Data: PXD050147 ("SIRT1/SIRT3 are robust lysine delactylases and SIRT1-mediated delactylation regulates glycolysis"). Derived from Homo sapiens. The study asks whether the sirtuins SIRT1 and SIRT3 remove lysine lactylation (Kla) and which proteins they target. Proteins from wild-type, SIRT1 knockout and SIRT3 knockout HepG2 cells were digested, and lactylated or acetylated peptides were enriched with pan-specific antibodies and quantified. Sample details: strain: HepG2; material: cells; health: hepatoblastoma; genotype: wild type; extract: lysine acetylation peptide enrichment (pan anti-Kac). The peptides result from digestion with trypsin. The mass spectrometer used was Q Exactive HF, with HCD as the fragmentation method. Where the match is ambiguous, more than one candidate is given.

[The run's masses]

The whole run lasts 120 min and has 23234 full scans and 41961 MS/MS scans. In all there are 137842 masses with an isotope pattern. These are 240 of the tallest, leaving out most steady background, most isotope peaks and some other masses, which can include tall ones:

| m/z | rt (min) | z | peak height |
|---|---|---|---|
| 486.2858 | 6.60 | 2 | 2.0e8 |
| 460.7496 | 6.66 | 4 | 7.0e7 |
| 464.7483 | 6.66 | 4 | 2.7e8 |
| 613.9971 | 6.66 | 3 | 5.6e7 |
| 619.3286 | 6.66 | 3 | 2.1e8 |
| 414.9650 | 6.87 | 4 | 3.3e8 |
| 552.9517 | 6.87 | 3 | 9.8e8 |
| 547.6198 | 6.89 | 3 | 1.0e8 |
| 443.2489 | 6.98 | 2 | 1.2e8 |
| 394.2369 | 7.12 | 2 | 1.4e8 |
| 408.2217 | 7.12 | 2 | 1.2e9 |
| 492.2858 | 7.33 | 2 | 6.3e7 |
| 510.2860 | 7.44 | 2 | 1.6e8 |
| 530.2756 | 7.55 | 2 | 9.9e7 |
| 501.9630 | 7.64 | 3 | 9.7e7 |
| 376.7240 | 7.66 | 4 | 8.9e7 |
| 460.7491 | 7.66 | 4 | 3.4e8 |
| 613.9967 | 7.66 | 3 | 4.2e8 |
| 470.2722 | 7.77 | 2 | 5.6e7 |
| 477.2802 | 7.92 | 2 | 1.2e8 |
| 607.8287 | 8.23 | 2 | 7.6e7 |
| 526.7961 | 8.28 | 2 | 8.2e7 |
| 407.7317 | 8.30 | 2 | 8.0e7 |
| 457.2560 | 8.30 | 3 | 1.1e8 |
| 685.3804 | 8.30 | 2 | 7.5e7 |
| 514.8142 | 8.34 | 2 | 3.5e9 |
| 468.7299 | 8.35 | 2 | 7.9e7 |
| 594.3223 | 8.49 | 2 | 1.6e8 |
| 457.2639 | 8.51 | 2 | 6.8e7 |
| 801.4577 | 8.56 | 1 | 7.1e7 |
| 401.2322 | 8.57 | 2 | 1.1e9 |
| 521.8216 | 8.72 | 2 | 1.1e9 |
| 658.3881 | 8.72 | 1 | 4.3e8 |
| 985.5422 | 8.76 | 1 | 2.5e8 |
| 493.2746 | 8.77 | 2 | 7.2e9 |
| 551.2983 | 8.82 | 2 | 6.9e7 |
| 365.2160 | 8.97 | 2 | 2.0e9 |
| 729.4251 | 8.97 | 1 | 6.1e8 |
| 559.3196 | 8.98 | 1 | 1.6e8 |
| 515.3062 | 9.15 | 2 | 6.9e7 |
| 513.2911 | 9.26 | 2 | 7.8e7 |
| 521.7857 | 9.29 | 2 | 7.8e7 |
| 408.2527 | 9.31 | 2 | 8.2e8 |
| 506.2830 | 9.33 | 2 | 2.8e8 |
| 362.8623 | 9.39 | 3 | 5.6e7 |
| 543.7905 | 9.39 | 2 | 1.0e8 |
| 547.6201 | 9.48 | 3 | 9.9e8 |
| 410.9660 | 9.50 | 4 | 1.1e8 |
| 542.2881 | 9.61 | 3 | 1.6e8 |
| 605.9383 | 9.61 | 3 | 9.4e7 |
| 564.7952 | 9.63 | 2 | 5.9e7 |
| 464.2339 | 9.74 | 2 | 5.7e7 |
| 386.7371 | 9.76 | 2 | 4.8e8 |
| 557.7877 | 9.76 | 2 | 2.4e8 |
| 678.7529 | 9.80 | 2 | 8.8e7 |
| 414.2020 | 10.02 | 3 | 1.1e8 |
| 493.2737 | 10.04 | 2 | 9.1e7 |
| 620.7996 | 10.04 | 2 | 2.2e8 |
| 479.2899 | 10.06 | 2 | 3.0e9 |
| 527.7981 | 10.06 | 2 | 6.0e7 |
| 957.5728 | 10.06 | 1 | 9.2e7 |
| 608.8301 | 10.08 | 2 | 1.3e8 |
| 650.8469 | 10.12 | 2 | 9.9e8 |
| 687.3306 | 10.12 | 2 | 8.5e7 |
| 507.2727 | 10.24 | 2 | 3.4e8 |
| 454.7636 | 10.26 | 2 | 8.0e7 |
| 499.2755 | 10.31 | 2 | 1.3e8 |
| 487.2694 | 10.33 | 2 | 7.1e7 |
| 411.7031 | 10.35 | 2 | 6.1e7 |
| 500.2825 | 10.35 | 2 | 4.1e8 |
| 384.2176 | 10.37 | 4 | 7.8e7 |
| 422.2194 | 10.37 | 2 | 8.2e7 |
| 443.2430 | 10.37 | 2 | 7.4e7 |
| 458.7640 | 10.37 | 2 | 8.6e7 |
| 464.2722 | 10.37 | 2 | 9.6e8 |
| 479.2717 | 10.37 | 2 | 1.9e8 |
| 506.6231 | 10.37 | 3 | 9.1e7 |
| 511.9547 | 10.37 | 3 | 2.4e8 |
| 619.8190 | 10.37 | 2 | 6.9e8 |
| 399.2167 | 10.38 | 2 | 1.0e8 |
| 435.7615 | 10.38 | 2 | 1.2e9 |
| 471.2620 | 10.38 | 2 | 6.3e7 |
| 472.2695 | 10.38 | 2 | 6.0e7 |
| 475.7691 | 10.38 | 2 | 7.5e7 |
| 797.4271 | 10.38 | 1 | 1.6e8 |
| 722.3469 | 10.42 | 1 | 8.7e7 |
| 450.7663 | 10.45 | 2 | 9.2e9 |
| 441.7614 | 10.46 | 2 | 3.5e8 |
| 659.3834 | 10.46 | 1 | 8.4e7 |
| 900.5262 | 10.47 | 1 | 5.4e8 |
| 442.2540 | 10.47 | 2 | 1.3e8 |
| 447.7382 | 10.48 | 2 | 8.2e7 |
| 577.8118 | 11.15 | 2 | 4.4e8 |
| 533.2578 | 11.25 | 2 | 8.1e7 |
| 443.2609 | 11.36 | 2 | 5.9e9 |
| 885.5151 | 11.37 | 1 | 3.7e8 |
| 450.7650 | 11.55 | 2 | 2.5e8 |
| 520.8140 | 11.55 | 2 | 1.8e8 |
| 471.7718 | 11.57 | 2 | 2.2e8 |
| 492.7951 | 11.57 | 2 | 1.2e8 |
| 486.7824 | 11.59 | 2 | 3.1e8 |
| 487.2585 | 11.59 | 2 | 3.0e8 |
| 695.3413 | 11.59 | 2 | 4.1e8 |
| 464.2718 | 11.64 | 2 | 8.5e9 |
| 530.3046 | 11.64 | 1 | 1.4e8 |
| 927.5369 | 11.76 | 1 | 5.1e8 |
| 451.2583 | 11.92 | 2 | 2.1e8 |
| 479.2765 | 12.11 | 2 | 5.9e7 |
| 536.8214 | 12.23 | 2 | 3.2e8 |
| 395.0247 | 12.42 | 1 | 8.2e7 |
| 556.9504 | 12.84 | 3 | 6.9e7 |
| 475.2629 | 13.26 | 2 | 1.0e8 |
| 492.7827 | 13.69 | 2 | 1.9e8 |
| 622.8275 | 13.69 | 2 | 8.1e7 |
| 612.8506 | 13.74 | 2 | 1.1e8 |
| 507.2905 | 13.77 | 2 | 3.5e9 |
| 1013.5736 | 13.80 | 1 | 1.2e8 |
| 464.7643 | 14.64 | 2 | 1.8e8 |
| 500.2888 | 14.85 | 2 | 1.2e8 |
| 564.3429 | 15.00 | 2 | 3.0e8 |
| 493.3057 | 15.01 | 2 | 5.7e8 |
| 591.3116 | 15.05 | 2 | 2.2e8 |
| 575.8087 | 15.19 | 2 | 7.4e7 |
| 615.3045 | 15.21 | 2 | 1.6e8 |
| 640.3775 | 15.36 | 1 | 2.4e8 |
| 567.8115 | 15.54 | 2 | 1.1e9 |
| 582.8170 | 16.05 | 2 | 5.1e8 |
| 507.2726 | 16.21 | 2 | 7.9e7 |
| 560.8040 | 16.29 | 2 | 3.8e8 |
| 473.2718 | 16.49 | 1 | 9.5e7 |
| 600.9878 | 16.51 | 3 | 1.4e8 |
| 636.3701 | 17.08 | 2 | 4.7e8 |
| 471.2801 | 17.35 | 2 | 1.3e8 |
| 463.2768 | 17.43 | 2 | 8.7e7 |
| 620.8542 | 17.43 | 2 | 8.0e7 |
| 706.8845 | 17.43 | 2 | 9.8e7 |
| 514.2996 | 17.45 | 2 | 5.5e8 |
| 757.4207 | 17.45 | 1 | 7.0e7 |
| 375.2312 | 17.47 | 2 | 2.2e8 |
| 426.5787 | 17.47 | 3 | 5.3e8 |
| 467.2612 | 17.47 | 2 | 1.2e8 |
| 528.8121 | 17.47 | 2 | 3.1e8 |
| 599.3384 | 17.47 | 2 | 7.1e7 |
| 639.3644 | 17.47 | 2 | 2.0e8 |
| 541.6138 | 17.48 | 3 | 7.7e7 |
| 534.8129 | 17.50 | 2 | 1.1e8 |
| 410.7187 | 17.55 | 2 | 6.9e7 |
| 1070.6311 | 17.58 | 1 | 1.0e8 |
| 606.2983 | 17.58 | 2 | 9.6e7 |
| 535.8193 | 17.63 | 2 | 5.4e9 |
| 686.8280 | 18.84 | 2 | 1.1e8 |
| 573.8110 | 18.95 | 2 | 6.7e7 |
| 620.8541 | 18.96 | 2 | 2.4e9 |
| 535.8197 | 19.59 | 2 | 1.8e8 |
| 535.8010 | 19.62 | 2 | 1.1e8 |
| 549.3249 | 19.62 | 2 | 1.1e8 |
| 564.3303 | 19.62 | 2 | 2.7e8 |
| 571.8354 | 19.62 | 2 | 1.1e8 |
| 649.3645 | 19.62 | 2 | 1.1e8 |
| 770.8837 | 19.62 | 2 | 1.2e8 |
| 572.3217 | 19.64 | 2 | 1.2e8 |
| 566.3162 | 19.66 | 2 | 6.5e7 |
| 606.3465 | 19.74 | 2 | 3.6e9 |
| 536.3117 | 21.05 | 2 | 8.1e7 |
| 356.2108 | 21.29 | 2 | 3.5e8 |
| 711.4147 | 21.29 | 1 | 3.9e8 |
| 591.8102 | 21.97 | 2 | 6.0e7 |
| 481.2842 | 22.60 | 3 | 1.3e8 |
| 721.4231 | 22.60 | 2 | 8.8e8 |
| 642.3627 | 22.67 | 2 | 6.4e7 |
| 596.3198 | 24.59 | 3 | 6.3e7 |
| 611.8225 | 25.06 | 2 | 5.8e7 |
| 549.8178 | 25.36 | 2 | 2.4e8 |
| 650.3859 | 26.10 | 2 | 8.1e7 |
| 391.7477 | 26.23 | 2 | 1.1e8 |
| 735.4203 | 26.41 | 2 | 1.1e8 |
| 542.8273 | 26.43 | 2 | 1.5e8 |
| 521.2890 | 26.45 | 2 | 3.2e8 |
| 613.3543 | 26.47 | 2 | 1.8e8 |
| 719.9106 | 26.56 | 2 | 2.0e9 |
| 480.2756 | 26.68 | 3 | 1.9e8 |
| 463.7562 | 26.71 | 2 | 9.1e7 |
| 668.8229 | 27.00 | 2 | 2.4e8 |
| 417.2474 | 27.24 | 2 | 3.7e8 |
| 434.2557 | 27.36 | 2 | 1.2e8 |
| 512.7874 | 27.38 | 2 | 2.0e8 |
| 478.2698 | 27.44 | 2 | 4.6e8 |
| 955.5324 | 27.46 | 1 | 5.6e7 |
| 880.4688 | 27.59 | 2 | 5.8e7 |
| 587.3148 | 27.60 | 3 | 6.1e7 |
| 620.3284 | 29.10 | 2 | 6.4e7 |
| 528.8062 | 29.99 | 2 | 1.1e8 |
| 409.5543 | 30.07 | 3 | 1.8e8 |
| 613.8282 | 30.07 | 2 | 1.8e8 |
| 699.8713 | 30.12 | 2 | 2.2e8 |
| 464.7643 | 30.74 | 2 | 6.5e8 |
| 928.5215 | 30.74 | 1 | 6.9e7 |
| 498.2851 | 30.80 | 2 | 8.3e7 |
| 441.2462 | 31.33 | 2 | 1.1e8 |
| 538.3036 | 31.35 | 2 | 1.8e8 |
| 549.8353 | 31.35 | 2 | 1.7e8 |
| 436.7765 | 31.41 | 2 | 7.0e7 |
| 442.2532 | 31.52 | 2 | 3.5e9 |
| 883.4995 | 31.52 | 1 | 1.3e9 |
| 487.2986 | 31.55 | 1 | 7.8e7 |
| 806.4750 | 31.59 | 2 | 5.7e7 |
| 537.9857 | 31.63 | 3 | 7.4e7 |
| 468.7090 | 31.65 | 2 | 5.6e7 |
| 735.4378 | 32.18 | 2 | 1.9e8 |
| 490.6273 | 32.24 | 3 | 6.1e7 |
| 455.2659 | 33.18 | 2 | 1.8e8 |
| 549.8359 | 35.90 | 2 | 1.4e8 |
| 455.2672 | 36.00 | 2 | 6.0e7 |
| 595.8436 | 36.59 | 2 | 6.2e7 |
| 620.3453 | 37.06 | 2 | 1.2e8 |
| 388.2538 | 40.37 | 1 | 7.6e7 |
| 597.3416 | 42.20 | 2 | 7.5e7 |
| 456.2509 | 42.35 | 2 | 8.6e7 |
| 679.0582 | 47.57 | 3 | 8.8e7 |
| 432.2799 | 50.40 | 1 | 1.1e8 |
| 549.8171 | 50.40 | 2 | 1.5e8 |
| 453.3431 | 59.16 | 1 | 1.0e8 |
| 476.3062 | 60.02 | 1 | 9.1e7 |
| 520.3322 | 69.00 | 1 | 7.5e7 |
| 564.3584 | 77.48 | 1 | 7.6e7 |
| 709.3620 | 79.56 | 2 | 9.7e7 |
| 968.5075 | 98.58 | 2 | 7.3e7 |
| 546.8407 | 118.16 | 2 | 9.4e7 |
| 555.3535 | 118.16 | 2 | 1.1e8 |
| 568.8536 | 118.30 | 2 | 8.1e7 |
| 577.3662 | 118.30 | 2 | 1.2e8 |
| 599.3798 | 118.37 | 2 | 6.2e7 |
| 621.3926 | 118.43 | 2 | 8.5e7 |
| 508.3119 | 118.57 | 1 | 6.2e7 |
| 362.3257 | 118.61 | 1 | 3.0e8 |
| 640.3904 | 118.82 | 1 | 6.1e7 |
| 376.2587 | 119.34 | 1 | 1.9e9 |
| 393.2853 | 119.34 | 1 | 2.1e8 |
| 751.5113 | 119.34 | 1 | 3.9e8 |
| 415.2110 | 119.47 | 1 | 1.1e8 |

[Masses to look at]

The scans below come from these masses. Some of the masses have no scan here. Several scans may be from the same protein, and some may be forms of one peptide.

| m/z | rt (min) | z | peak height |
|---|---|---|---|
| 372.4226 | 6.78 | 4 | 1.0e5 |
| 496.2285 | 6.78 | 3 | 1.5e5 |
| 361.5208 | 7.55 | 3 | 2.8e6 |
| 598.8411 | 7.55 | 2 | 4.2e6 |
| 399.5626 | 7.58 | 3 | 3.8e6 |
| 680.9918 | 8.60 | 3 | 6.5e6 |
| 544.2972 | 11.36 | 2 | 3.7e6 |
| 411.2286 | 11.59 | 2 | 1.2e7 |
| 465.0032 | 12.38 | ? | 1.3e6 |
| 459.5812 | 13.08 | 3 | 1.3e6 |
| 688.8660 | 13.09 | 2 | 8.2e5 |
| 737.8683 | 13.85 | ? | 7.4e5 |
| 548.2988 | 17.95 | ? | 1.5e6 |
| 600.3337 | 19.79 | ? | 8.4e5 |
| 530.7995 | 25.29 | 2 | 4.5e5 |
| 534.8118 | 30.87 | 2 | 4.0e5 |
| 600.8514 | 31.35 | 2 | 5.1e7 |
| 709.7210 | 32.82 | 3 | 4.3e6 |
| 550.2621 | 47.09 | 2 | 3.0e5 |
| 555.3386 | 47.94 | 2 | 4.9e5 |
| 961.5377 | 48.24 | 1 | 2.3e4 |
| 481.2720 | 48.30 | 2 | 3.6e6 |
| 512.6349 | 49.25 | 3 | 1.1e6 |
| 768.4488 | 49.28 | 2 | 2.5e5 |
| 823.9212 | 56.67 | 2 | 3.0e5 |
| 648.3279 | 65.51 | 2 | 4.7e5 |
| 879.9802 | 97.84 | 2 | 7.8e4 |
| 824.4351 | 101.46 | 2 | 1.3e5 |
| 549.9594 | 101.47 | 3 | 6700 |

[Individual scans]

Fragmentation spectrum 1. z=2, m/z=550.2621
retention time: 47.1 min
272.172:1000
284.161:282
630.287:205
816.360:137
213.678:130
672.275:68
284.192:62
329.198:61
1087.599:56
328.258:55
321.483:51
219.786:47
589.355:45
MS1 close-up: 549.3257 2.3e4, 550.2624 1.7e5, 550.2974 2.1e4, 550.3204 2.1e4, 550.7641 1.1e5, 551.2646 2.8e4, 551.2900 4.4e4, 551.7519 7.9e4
Peptide matches:
#1 (+42.01)-AK(+42.01)WGEGDPR (prob. 0.90)
Protein: Activator of 90 kDa heat shock protein ATPase homolog 1 (AHSA1, O95433)
Fragment ions: 272.17 y2+, 284.16 b2+, 630.29 y6+, 816.36 y7+

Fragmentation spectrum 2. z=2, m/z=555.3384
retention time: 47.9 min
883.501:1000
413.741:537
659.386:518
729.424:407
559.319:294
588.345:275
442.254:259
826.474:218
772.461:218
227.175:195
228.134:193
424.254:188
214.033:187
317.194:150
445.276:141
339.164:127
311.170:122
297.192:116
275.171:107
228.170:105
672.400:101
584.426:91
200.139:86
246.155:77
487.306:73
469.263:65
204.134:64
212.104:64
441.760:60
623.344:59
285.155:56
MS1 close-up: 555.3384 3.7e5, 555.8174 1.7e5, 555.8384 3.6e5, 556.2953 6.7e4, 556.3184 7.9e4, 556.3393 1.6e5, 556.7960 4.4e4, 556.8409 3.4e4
Peptide matches:
#1 ILGPGLNK(+42.01)AGK (prob. 0.99)
Protein: Large ribosomal subunit protein uL1 (RPL10A, P62906)
Fragment ions: 200.14 internal LN-CO, 204.13 y2+, 212.10 internal GPG, 227.18 b2+, 228.13 internal LN, 275.17 y3+, 285.16 internal NK(+42.01), 413.74 y8++, 442.25 y9++, 445.28 y4+, 559.32 y5+, 672.40 y6+, 729.42 y7+, 826.47 y8+, 883.50 y9+

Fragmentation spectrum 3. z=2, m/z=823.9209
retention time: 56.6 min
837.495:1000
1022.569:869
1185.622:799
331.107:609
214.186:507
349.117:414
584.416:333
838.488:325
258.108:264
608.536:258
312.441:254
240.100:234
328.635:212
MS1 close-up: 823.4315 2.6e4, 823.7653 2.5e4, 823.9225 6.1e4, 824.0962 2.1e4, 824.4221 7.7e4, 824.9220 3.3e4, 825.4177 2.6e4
Peptide matches:
#1 STC(+57.02)IYGGAPK(+42.01)GPQIR (prob. 0.90)
Protein: Probable ATP-dependent RNA helicase DDX5 (DDX5, P17844) (or a close relative)
Fragment ions: 331.11 b3-H2O+, 349.12 b3+, 837.50 y7+, 1022.57 y10+, 1185.62 y11+

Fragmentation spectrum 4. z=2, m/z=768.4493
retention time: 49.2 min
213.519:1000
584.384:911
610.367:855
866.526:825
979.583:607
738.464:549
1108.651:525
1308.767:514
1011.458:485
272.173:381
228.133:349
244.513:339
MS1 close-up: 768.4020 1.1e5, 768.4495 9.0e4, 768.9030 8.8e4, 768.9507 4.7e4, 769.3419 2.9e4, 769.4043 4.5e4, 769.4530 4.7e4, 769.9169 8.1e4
Peptide matches:
#1 GK(+42.01)SLEIQKPAVAPR (prob. 0.90)
Protein: Protein PRRC2A (PRRC2A, P48634)
Fragment ions: 228.13 b2+, 272.17 y2+, 610.37 y6+, 738.46 y7+, 866.53 y8+, 1108.65 y10+, 1308.77 y12+

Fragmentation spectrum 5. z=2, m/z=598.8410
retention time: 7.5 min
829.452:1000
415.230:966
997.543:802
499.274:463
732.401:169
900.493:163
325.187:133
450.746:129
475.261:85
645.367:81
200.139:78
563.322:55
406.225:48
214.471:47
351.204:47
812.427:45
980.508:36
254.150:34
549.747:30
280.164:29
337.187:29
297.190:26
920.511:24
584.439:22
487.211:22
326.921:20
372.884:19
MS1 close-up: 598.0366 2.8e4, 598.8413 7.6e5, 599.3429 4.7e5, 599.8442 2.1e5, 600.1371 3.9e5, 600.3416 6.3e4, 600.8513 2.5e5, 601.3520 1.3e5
Peptide matches:
#1 AKPAPSK(+42.01)TQAR (prob. 0.99)
Protein: Activator of 90 kDa heat shock protein ATPase homolog 1 (AHSA1, O95433)
Fragment ions: 200.14 b2+, 280.16 b3-NH3+, 297.19 b3+, 351.20 b4-NH3+, 406.23 y7-H2O++, 415.23 y7++, 450.75 y8++, 475.26 y4+, 499.27 y9++, 563.32 y10++, 645.37 y5+, 732.40 y6+, 812.43 y7-NH3+, 829.45 y7+, 900.49 y8+, 980.51 y9-NH3+, 997.54 y9+

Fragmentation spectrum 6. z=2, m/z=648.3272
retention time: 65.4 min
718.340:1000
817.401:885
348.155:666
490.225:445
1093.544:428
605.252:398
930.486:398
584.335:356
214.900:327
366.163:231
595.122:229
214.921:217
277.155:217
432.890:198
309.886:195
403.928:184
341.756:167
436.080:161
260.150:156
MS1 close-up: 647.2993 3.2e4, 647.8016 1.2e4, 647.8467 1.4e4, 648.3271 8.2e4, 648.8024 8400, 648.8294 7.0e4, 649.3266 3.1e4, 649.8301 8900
Peptide matches:
#1 TTYLVLDEADR (prob. 0.99)
Protein: Probable ATP-dependent RNA helicase DDX5 (DDX5, P17844)
Fragment ions: 277.16 internal YL, 348.16 b3-H2O+, 366.16 b3+, 490.23 y4+, 605.25 y5+, 718.34 y6+, 817.40 y7+, 930.49 y8+, 1093.54 y9+

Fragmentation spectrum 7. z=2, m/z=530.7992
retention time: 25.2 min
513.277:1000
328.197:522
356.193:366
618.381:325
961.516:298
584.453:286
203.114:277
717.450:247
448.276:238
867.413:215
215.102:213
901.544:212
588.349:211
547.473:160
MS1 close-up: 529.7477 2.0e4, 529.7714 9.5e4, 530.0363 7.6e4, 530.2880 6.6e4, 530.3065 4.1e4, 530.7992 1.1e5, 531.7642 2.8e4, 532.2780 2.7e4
Peptide matches:
#1 VDEVK(+42.01)STIK (prob. 0.99)
Protein: Large ribosomal subunit protein uL1 (RPL10A, P62906)
Fragment ions: 215.10 b2+, 448.28 y4+, 618.38 y5+, 717.45 y6+, 961.52 y8+

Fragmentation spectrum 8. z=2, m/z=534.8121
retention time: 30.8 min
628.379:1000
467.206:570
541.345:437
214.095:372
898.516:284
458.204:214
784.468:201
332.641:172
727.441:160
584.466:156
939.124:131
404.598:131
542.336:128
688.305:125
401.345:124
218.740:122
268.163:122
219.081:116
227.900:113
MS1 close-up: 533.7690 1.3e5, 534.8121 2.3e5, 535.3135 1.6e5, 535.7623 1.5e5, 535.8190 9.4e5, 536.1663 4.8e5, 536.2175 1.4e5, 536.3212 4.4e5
Peptide matches:
#1 GINGVSPK(+42.01)VR (prob. 0.99)
Protein: Large ribosomal subunit protein uL30 (RPL7, P18124)
Fragment ions: 541.35 y4+, 628.38 y5+, 727.44 y6+, 784.47 y7+, 898.52 y8+

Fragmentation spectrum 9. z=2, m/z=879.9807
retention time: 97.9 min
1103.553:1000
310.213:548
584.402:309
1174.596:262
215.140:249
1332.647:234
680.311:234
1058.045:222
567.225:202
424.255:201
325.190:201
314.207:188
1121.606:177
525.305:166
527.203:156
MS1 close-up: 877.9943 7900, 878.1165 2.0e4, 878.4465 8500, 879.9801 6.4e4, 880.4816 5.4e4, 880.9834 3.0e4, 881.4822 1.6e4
Peptide matches:
#1 ITLVSAAPGK(+42.01)VIC(+57.02)EMK (prob. 0.90)
Protein: Acyl-coenzyme A thioesterase 13 (ACOT13, Q9NPJ3)
Fragment ions: 215.14 b2+, 310.21 b3-H2O+, 314.21 internal TLV, 424.26 internal PGK(+42.01)V, 567.23 y4+, 680.31 y5+, 1103.55 y9+, 1174.60 y10+, 1332.65 y12+

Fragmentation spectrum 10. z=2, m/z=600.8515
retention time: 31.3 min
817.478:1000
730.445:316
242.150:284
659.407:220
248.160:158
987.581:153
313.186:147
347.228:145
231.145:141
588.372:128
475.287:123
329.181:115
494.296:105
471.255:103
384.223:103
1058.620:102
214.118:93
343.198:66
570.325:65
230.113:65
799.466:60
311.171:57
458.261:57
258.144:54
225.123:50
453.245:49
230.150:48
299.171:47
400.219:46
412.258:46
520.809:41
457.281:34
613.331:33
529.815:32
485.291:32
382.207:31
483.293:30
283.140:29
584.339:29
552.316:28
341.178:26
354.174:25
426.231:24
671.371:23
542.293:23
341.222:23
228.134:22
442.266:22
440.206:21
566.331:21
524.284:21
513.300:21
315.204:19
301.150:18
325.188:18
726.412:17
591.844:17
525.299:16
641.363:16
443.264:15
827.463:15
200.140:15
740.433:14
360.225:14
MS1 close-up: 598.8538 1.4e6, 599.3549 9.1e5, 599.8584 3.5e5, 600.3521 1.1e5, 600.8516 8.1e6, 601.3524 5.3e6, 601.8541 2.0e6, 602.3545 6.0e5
Peptide matches:
#1 AAAK(+42.01)SAALQVTK (prob. 0.99)
Protein: Proline-rich protein PRCC (PRCC, Q92733)
Fragment ions: 200.14 internal QV-CO, 214.12 b3+, 228.13 internal QV, 230.11 internal SAA, 230.15 y2-H2O+, 242.15 internal AK(+42.01), 248.16 y2+, 258.14 internal K(+42.01)S, 311.17 internal AK(+42.01)S-H2O, 313.19 internal AAK(+42.01), 329.18 internal AK(+42.01)S, 343.20 internal SAAL, 347.23 y3+, 384.22 b4+, 400.22 internal AAK(+42.01)S, 412.26 internal ALQV, 442.27 internal LQVT, 443.26 a5+, 453.25 b5-H2O+, 457.28 y4-H2O+, 458.26 y4-NH3+, 471.26 b5+, 475.29 y4+, 485.29 y9-H2O++, 494.30 y9++, 520.81 y10-H2O++, 524.28 b6-H2O+, 529.82 y10++, 542.29 b6+, 588.37 y5+, 591.84 p-H2O++, 613.33 b7+, 659.41 y6+, 726.41 b8+, 730.45 y7+, 799.47 y8-H2O+, 817.48 y8+, 987.58 y9+, 1058.62 y10+

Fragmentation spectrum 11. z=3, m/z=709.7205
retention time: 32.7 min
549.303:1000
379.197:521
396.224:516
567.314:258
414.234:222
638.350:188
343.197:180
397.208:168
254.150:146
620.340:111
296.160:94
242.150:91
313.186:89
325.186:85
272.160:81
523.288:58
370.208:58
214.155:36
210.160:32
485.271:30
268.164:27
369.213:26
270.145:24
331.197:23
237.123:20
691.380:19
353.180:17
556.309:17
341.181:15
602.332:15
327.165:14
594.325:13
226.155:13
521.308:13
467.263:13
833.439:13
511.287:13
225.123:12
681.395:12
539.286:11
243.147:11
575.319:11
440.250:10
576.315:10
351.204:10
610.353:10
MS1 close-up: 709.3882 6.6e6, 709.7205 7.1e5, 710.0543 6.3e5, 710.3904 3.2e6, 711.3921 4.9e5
Peptide matches:
#1 VAVVNPQPQQWSKMSVKK(+72.02) picked at isotope +1 (prob. 0.25)
#2 VAVVNPQPQQWSK(+72.02)MSVKK picked at isotope +1 (prob. 0.10)
#3 VAVVNPQPQQWSKMSVK(+72.02)K picked at isotope +1 (prob. 0.05)
Protein: Ras-associated and pleckstrin homology domains-containing protein 1 (RAPH1, Q70E73), if the peptide is right
Fragment ions (best match): 440.25 y7++, 691.38 b7-NH3+

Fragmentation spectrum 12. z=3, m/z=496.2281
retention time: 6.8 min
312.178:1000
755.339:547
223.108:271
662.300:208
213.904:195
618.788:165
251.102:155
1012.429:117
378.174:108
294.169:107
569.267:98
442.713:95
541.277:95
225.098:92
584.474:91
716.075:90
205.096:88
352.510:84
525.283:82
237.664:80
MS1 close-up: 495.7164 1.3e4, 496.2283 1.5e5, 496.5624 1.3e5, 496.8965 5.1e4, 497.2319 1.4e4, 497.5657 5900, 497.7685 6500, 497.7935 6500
Peptide matches:
#1 YSSK(+42.01)SHPSSGDHR (prob. 0.90)
Protein: WW domain-containing adapter protein with coiled-coil (WAC, Q9BTA9)
Fragment ions: 223.11 a2+, 225.10 internal SH, 251.10 b2+, 294.17 y2-H2O+, 312.18 y2+, 378.17 y7++, 618.79 y11++, 662.30 y12++, 755.34 y7+

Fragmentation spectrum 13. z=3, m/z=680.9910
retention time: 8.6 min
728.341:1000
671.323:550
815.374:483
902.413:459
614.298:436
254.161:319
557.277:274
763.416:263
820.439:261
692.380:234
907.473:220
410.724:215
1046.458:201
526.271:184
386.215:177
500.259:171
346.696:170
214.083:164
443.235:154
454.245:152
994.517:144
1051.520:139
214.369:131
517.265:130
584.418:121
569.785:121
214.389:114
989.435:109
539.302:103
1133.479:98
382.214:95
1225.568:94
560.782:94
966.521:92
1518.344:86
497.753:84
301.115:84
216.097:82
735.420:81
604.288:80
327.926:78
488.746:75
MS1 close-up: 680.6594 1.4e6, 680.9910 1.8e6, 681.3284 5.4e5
Peptide matches:
#1 RPGPGGK(+42.01)AGSSGSSSGGGGGGPGGR picked at isotope +1 (prob. 0.99)
Protein: Protein PRRC2A (PRRC2A, P48634)
Fragment ions: 216.10 internal AGS, 254.16 b2+, 346.70 b7++, 382.21 b8++, 386.22 y4+, 410.72 b9++, 443.24 y5+, 454.25 b10++, 488.75 b11-H2O++, 497.75 b11++, 500.26 y6+, 517.27 b12-H2O++, 526.27 b12++, 557.28 y7+, 560.78 b13-H2O++, 569.79 b13++, 604.29 b14-H2O++, 614.30 y8+, 671.32 y9+, 692.38 b7+, 728.34 y10+, 735.42 a8+, 763.42 b8+, 815.37 y11+, 820.44 b9+, 902.41 y12+, 907.47 b10+, 989.44 y13+, 994.52 b11+, 1046.46 y14+, 1051.52 b12+, 1133.48 y15+, 1225.57 b14+

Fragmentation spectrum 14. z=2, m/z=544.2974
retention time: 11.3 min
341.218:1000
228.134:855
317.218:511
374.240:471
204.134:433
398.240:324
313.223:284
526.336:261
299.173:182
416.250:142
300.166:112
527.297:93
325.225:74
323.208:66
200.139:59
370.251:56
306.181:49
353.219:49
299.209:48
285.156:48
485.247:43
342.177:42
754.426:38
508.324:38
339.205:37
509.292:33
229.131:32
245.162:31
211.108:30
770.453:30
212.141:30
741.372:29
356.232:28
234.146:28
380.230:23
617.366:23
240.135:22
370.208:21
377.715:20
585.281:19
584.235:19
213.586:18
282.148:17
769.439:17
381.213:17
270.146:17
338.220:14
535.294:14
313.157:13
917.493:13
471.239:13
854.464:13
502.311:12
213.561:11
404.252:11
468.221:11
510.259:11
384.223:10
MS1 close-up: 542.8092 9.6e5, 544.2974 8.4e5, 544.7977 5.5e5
Peptide matches:
#1 K(+42.01)YHNVGLSK (prob. 0.90)
Protein: Heterogeneous nuclear ribonucleoprotein D0 (HNRNPD, Q14103)
Fragment ions: 234.15 y2+, 306.18 a2+, 377.72 y7++, 404.25 y4+, 471.24 b3+, 535.29 p-H2O++, 585.28 b4+, 617.37 y6+, 741.37 b6+, 754.43 y7+, 854.46 b7+, 917.49 y8+

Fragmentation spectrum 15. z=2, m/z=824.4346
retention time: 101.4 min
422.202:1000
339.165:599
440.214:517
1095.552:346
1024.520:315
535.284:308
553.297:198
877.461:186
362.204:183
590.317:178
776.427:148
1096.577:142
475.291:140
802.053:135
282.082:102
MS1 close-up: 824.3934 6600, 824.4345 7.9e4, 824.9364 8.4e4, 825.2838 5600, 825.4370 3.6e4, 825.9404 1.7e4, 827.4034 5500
Peptide matches:
#1 (-17.03)-QGK(+42.01)TLAFTSVDLTNK (prob. 0.99)
Protein: Acyl-coenzyme A thioesterase 13 (ACOT13, Q9NPJ3)
Fragment ions: 339.17 b3+, 362.20 y3+, 422.20 b4-H2O+, 440.21 b4+, 475.29 y4+, 535.28 b5-H2O+, 553.30 b5+, 590.32 y5+, 776.43 y7+, 877.46 y8+, 1024.52 y9+, 1095.55 y10+

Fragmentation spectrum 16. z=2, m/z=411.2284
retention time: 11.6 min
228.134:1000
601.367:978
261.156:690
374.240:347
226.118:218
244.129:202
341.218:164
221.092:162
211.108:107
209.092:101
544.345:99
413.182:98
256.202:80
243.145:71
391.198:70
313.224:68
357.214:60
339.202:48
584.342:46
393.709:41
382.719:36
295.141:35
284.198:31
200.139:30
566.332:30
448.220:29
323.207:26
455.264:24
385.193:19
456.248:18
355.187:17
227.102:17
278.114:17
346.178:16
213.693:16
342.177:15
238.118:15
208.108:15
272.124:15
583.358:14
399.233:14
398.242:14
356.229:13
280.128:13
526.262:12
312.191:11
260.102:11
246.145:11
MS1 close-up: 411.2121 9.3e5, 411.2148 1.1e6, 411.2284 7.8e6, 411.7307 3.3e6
Peptide matches:
#1 GYGK(+42.01)INK (prob. 0.99)
Protein: Large ribosomal subunit protein uL30 (RPL7, P18124)
Fragment ions: 200.14 internal GK(+42.01)-CO, 221.09 b2+, 228.13 internal GK(+42.01), 243.15 y2-H2O+, 244.13 y2-NH3+, 256.20 internal K(+42.01)I-CO, 260.10 b3-H2O+, 261.16 y2+, 278.11 b3+, 284.20 internal K(+42.01)I, 341.22 internal GK(+42.01)I, 356.23 y3-H2O+, 357.21 y3-NH3+, 374.24 y3+, 382.72 y6++, 391.20 internal YGK(+42.01), 398.24 internal K(+42.01)IN, 448.22 b4+, 455.26 internal GK(+42.01)IN, 544.35 y4+, 584.34 y5-NH3+, 601.37 y5+

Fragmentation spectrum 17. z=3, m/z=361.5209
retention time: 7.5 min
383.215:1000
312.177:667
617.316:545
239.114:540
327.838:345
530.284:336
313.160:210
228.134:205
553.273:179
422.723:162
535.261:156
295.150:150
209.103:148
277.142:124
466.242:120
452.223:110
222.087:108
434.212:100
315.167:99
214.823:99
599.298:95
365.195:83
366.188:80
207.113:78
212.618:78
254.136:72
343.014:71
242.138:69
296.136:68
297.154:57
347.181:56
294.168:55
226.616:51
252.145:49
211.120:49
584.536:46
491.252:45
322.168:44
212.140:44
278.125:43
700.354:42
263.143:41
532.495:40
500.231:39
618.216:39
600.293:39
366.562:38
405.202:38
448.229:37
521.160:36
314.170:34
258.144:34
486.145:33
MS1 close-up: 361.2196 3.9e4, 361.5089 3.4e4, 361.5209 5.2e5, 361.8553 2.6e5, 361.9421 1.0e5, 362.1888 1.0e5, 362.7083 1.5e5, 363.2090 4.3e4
Peptide matches:
#1 THGK(+42.01)SFAHR (prob. 0.99)
Protein: Delta-1-pyrroline-5-carboxylate synthase (ALDH18A1, P54886)
Fragment ions: 209.10 internal AH, 211.12 a2+, 228.13 internal GK(+42.01), 239.11 b2+, 258.14 internal K(+42.01)S, 263.14 y6+++, 277.14 b5++, 278.13 b3-H2O+, 294.17 y2-H2O+, 295.15 y2-NH3+, 296.14 b3+, 297.15 internal GK(+42.01)S-H2O, 312.18 y2+, 315.17 internal GK(+42.01)S, 327.84 y8+++, 365.20 internal HGK(+42.01), 366.19 y3-NH3+, 383.22 y3+, 422.72 y7++, 448.23 b4-H2O+, 452.22 internal HGK(+42.01)S, 466.24 b4+, 491.25 y8++, 530.28 y4+, 535.26 b5-H2O+, 553.27 b5+, 600.29 y5-NH3+, 617.32 y5+

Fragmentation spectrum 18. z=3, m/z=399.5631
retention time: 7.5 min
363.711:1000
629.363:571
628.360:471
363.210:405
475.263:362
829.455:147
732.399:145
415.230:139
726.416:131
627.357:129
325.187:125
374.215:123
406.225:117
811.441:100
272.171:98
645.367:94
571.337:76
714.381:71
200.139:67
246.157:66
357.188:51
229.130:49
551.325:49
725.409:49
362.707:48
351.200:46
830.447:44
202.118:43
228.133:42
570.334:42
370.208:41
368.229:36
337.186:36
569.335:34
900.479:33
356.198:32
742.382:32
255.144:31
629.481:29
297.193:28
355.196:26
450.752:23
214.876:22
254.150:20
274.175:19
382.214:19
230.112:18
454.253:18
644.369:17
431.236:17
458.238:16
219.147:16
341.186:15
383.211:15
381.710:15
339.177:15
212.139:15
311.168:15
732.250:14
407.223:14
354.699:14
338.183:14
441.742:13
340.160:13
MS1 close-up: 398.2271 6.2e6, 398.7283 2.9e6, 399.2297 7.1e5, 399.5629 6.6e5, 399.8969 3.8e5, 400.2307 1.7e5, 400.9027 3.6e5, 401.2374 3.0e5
Same neutral mass as scan 5, in a different charge state and at about the same time. Recurring here: scan 5's b2+, b3+, y4+, y5+, y6+, y7+, y7++ and y8++.
Peptide matches:
#1 AKPAPSK(+42.01)TQAR (prob. 0.99)
Protein: Activator of 90 kDa heat shock protein ATPase homolog 1 (AHSA1, O95433)
Fragment ions: 200.14 b2+, 229.13 y2-NH3+, 246.16 y2+, 297.19 b3+, 337.19 internal PSK(+42.01)-H2O, 351.20 b4-NH3+, 355.20 internal PSK(+42.01), 357.19 y3-NH3+, 368.23 b4+, 374.22 y3+, 406.23 y7-H2O++, 415.23 y7++, 441.74 y8-H2O++, 450.75 y8++, 458.24 y4-NH3+, 475.26 y4+, 627.36 y5-H2O+, 645.37 y5+, 732.40 y6+, 811.44 y7-H2O+, 829.46 y7+

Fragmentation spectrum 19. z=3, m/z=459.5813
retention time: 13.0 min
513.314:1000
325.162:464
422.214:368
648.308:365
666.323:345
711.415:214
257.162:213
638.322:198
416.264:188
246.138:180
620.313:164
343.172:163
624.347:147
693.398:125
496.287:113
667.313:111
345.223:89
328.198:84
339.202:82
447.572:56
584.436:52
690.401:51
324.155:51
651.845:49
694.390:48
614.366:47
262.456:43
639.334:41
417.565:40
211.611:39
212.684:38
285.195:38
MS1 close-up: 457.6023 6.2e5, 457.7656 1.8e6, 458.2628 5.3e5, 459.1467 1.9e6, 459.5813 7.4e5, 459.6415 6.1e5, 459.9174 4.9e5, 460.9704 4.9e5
Peptide matches:
#1 EGRPPEPTPAK(+42.01)R (prob. 0.99)
Protein: Serine/arginine repetitive matrix protein 2 (SRRM2, Q9UQ35)
Fragment ions: 211.61 b4-H2O++, 257.16 y4++, 324.16 internal PPE, 325.16 b3-H2O+, 328.20 y2-NH3+, 339.20 internal PAK(+42.01), 343.17 b3+, 345.22 y2+, 416.26 y3+, 422.21 b4-H2O+, 496.29 y4-NH3+, 513.31 y4+, 614.37 y5+, 624.35 y11++, 638.32 a6+, 648.31 b6-H2O+, 666.32 b6+, 693.40 y6-H2O+, 694.39 y6-NH3+, 711.42 y6+

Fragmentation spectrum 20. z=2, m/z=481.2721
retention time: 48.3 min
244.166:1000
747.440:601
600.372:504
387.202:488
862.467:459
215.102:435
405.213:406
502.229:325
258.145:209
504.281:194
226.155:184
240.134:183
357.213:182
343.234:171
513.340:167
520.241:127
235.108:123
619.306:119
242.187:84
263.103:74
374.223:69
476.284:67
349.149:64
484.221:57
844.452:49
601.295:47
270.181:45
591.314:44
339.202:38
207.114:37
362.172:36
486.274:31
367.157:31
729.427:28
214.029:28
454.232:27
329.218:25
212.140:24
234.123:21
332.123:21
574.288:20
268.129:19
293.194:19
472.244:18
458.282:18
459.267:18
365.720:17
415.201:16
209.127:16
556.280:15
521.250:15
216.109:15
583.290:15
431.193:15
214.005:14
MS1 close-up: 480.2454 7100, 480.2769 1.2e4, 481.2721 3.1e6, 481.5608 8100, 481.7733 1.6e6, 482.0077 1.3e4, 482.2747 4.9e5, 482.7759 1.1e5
Peptide matches:
#1 VDFSK(+42.01)VPK (prob. 0.99)
Protein: Acetyl-CoA acetyltransferase, mitochondrial (ACAT1, P24752)
Fragment ions: 207.11 internal FS-CO, 215.10 b2+, 226.16 y2-H2O+, 235.11 internal FS, 240.13 internal SK(+42.01)-H2O, 242.19 internal K(+42.01)V-CO, 244.17 y2+, 258.15 internal SK(+42.01), 263.10 internal DF, 270.18 internal K(+42.01)V, 339.20 internal SK(+42.01)V-H2O, 343.23 y3+, 357.21 internal SK(+42.01)V, 362.17 b3+, 374.22 y6++, 387.20 internal FSK(+42.01)-H2O, 405.21 internal FSK(+42.01), 431.19 b4-H2O+, 504.28 internal FSK(+42.01)V, 513.34 y4+, 520.24 internal DFSK(+42.01), 591.31 a5+, 600.37 y5+, 601.30 b5-H2O+, 619.31 b5+, 729.43 y6-H2O+, 747.44 y6+, 844.45 y7-H2O+, 862.47 y7+

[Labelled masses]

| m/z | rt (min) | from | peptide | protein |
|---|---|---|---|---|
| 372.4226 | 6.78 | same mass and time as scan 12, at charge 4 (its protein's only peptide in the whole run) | YSSK(+42.01)SHPSSGDHR | WAC (rests on one peptide) |
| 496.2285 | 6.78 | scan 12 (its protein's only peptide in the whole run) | YSSK(+42.01)SHPSSGDHR | WAC (rests on one peptide) |
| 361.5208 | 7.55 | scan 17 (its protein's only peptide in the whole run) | THGK(+42.01)SFAHR | ALDH18A1 (rests on one peptide) |
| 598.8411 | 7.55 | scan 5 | AKPAPSK(+42.01)TQAR | AHSA1 |
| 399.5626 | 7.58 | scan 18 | AKPAPSK(+42.01)TQAR | AHSA1 |
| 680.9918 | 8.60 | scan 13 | RPGPGGK(+42.01)AGSSGSSSGGGGGGPGGR picked at isotope +1 | PRRC2A |
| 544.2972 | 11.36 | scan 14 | K(+42.01)YHNVGLSK | HNRNPD |
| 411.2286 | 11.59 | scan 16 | GYGK(+42.01)INK | RPL7 |
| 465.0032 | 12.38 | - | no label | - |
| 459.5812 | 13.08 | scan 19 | EGRPPEPTPAK(+42.01)R | SRRM2 |
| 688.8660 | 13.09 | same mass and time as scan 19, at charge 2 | EGRPPEPTPAK(+42.01)R | SRRM2 |
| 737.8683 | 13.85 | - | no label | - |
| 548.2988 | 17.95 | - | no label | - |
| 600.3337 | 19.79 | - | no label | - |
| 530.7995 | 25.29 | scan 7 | VDEVK(+42.01)STIK | RPL10A |
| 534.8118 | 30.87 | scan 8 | GINGVSPK(+42.01)VR | RPL7 |
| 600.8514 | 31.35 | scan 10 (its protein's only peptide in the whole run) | AAAK(+42.01)SAALQVTK | PRCC (rests on one peptide) |
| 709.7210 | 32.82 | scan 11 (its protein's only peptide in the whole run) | VAVVNPQPQQWSKMSVKK(+72.02) picked at isotope +1 (only a guess) | RAPH1, if the peptide is right (rests on one peptide) |
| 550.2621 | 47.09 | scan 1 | (+42.01)-AK(+42.01)WGEGDPR | AHSA1 |
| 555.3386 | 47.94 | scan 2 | ILGPGLNK(+42.01)AGK | RPL10A |
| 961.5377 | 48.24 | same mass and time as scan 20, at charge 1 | VDFSK(+42.01)VPK | ACAT1 |
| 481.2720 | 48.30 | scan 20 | VDFSK(+42.01)VPK | ACAT1 |
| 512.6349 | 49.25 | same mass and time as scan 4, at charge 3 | GK(+42.01)SLEIQKPAVAPR | PRRC2A |
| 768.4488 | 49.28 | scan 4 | GK(+42.01)SLEIQKPAVAPR | PRRC2A |
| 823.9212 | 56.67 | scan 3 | STC(+57.02)IYGGAPK(+42.01)GPQIR | DDX5 (or a close relative) |
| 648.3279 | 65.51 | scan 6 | TTYLVLDEADR | DDX5 |
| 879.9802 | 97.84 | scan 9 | ITLVSAAPGK(+42.01)VIC(+57.02)EMK | ACOT13 |
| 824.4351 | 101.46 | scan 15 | (-17.03)-QGK(+42.01)TLAFTSVDLTNK | ACOT13 |
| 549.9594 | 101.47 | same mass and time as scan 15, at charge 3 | (-17.03)-QGK(+42.01)TLAFTSVDLTNK | ACOT13 |

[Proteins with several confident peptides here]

- Scans 1, 5 and 18: 2 peptides of Activator of 90 kDa heat shock protein ATPase homolog 1 (AHSA1, O95433). These scans cover residues 2-10 and 188-198 of its 338 residues.
- Scans 2 and 7: 2 peptides of Large ribosomal subunit protein uL1 (RPL10A, P62906). These scans cover residues 123-133 and 148-156 of its 217 residues.
- Scans 3 and 6: 2 peptides of Probable ATP-dependent RNA helicase DDX5 (DDX5, P17844). These scans cover residues 198-212 and 242-252 of its 614 residues. 1 of the peptides could also come from a close relative.
- Scans 4 and 13: 2 peptides of Protein PRRC2A (PRRC2A, P48634). These scans cover residues 28-41 and 1398-1422 of its 2157 residues.
- Scans 8 and 16: 2 peptides of Large ribosomal subunit protein uL30 (RPL7, P18124). These scans cover residues 97-106 and 158-164 of its 248 residues.
- Scans 9 and 15: 2 peptides of Acyl-coenzyme A thioesterase 13 (ACOT13, Q9NPJ3). These scans cover residues 28-43 and 109-123 of its 140 residues.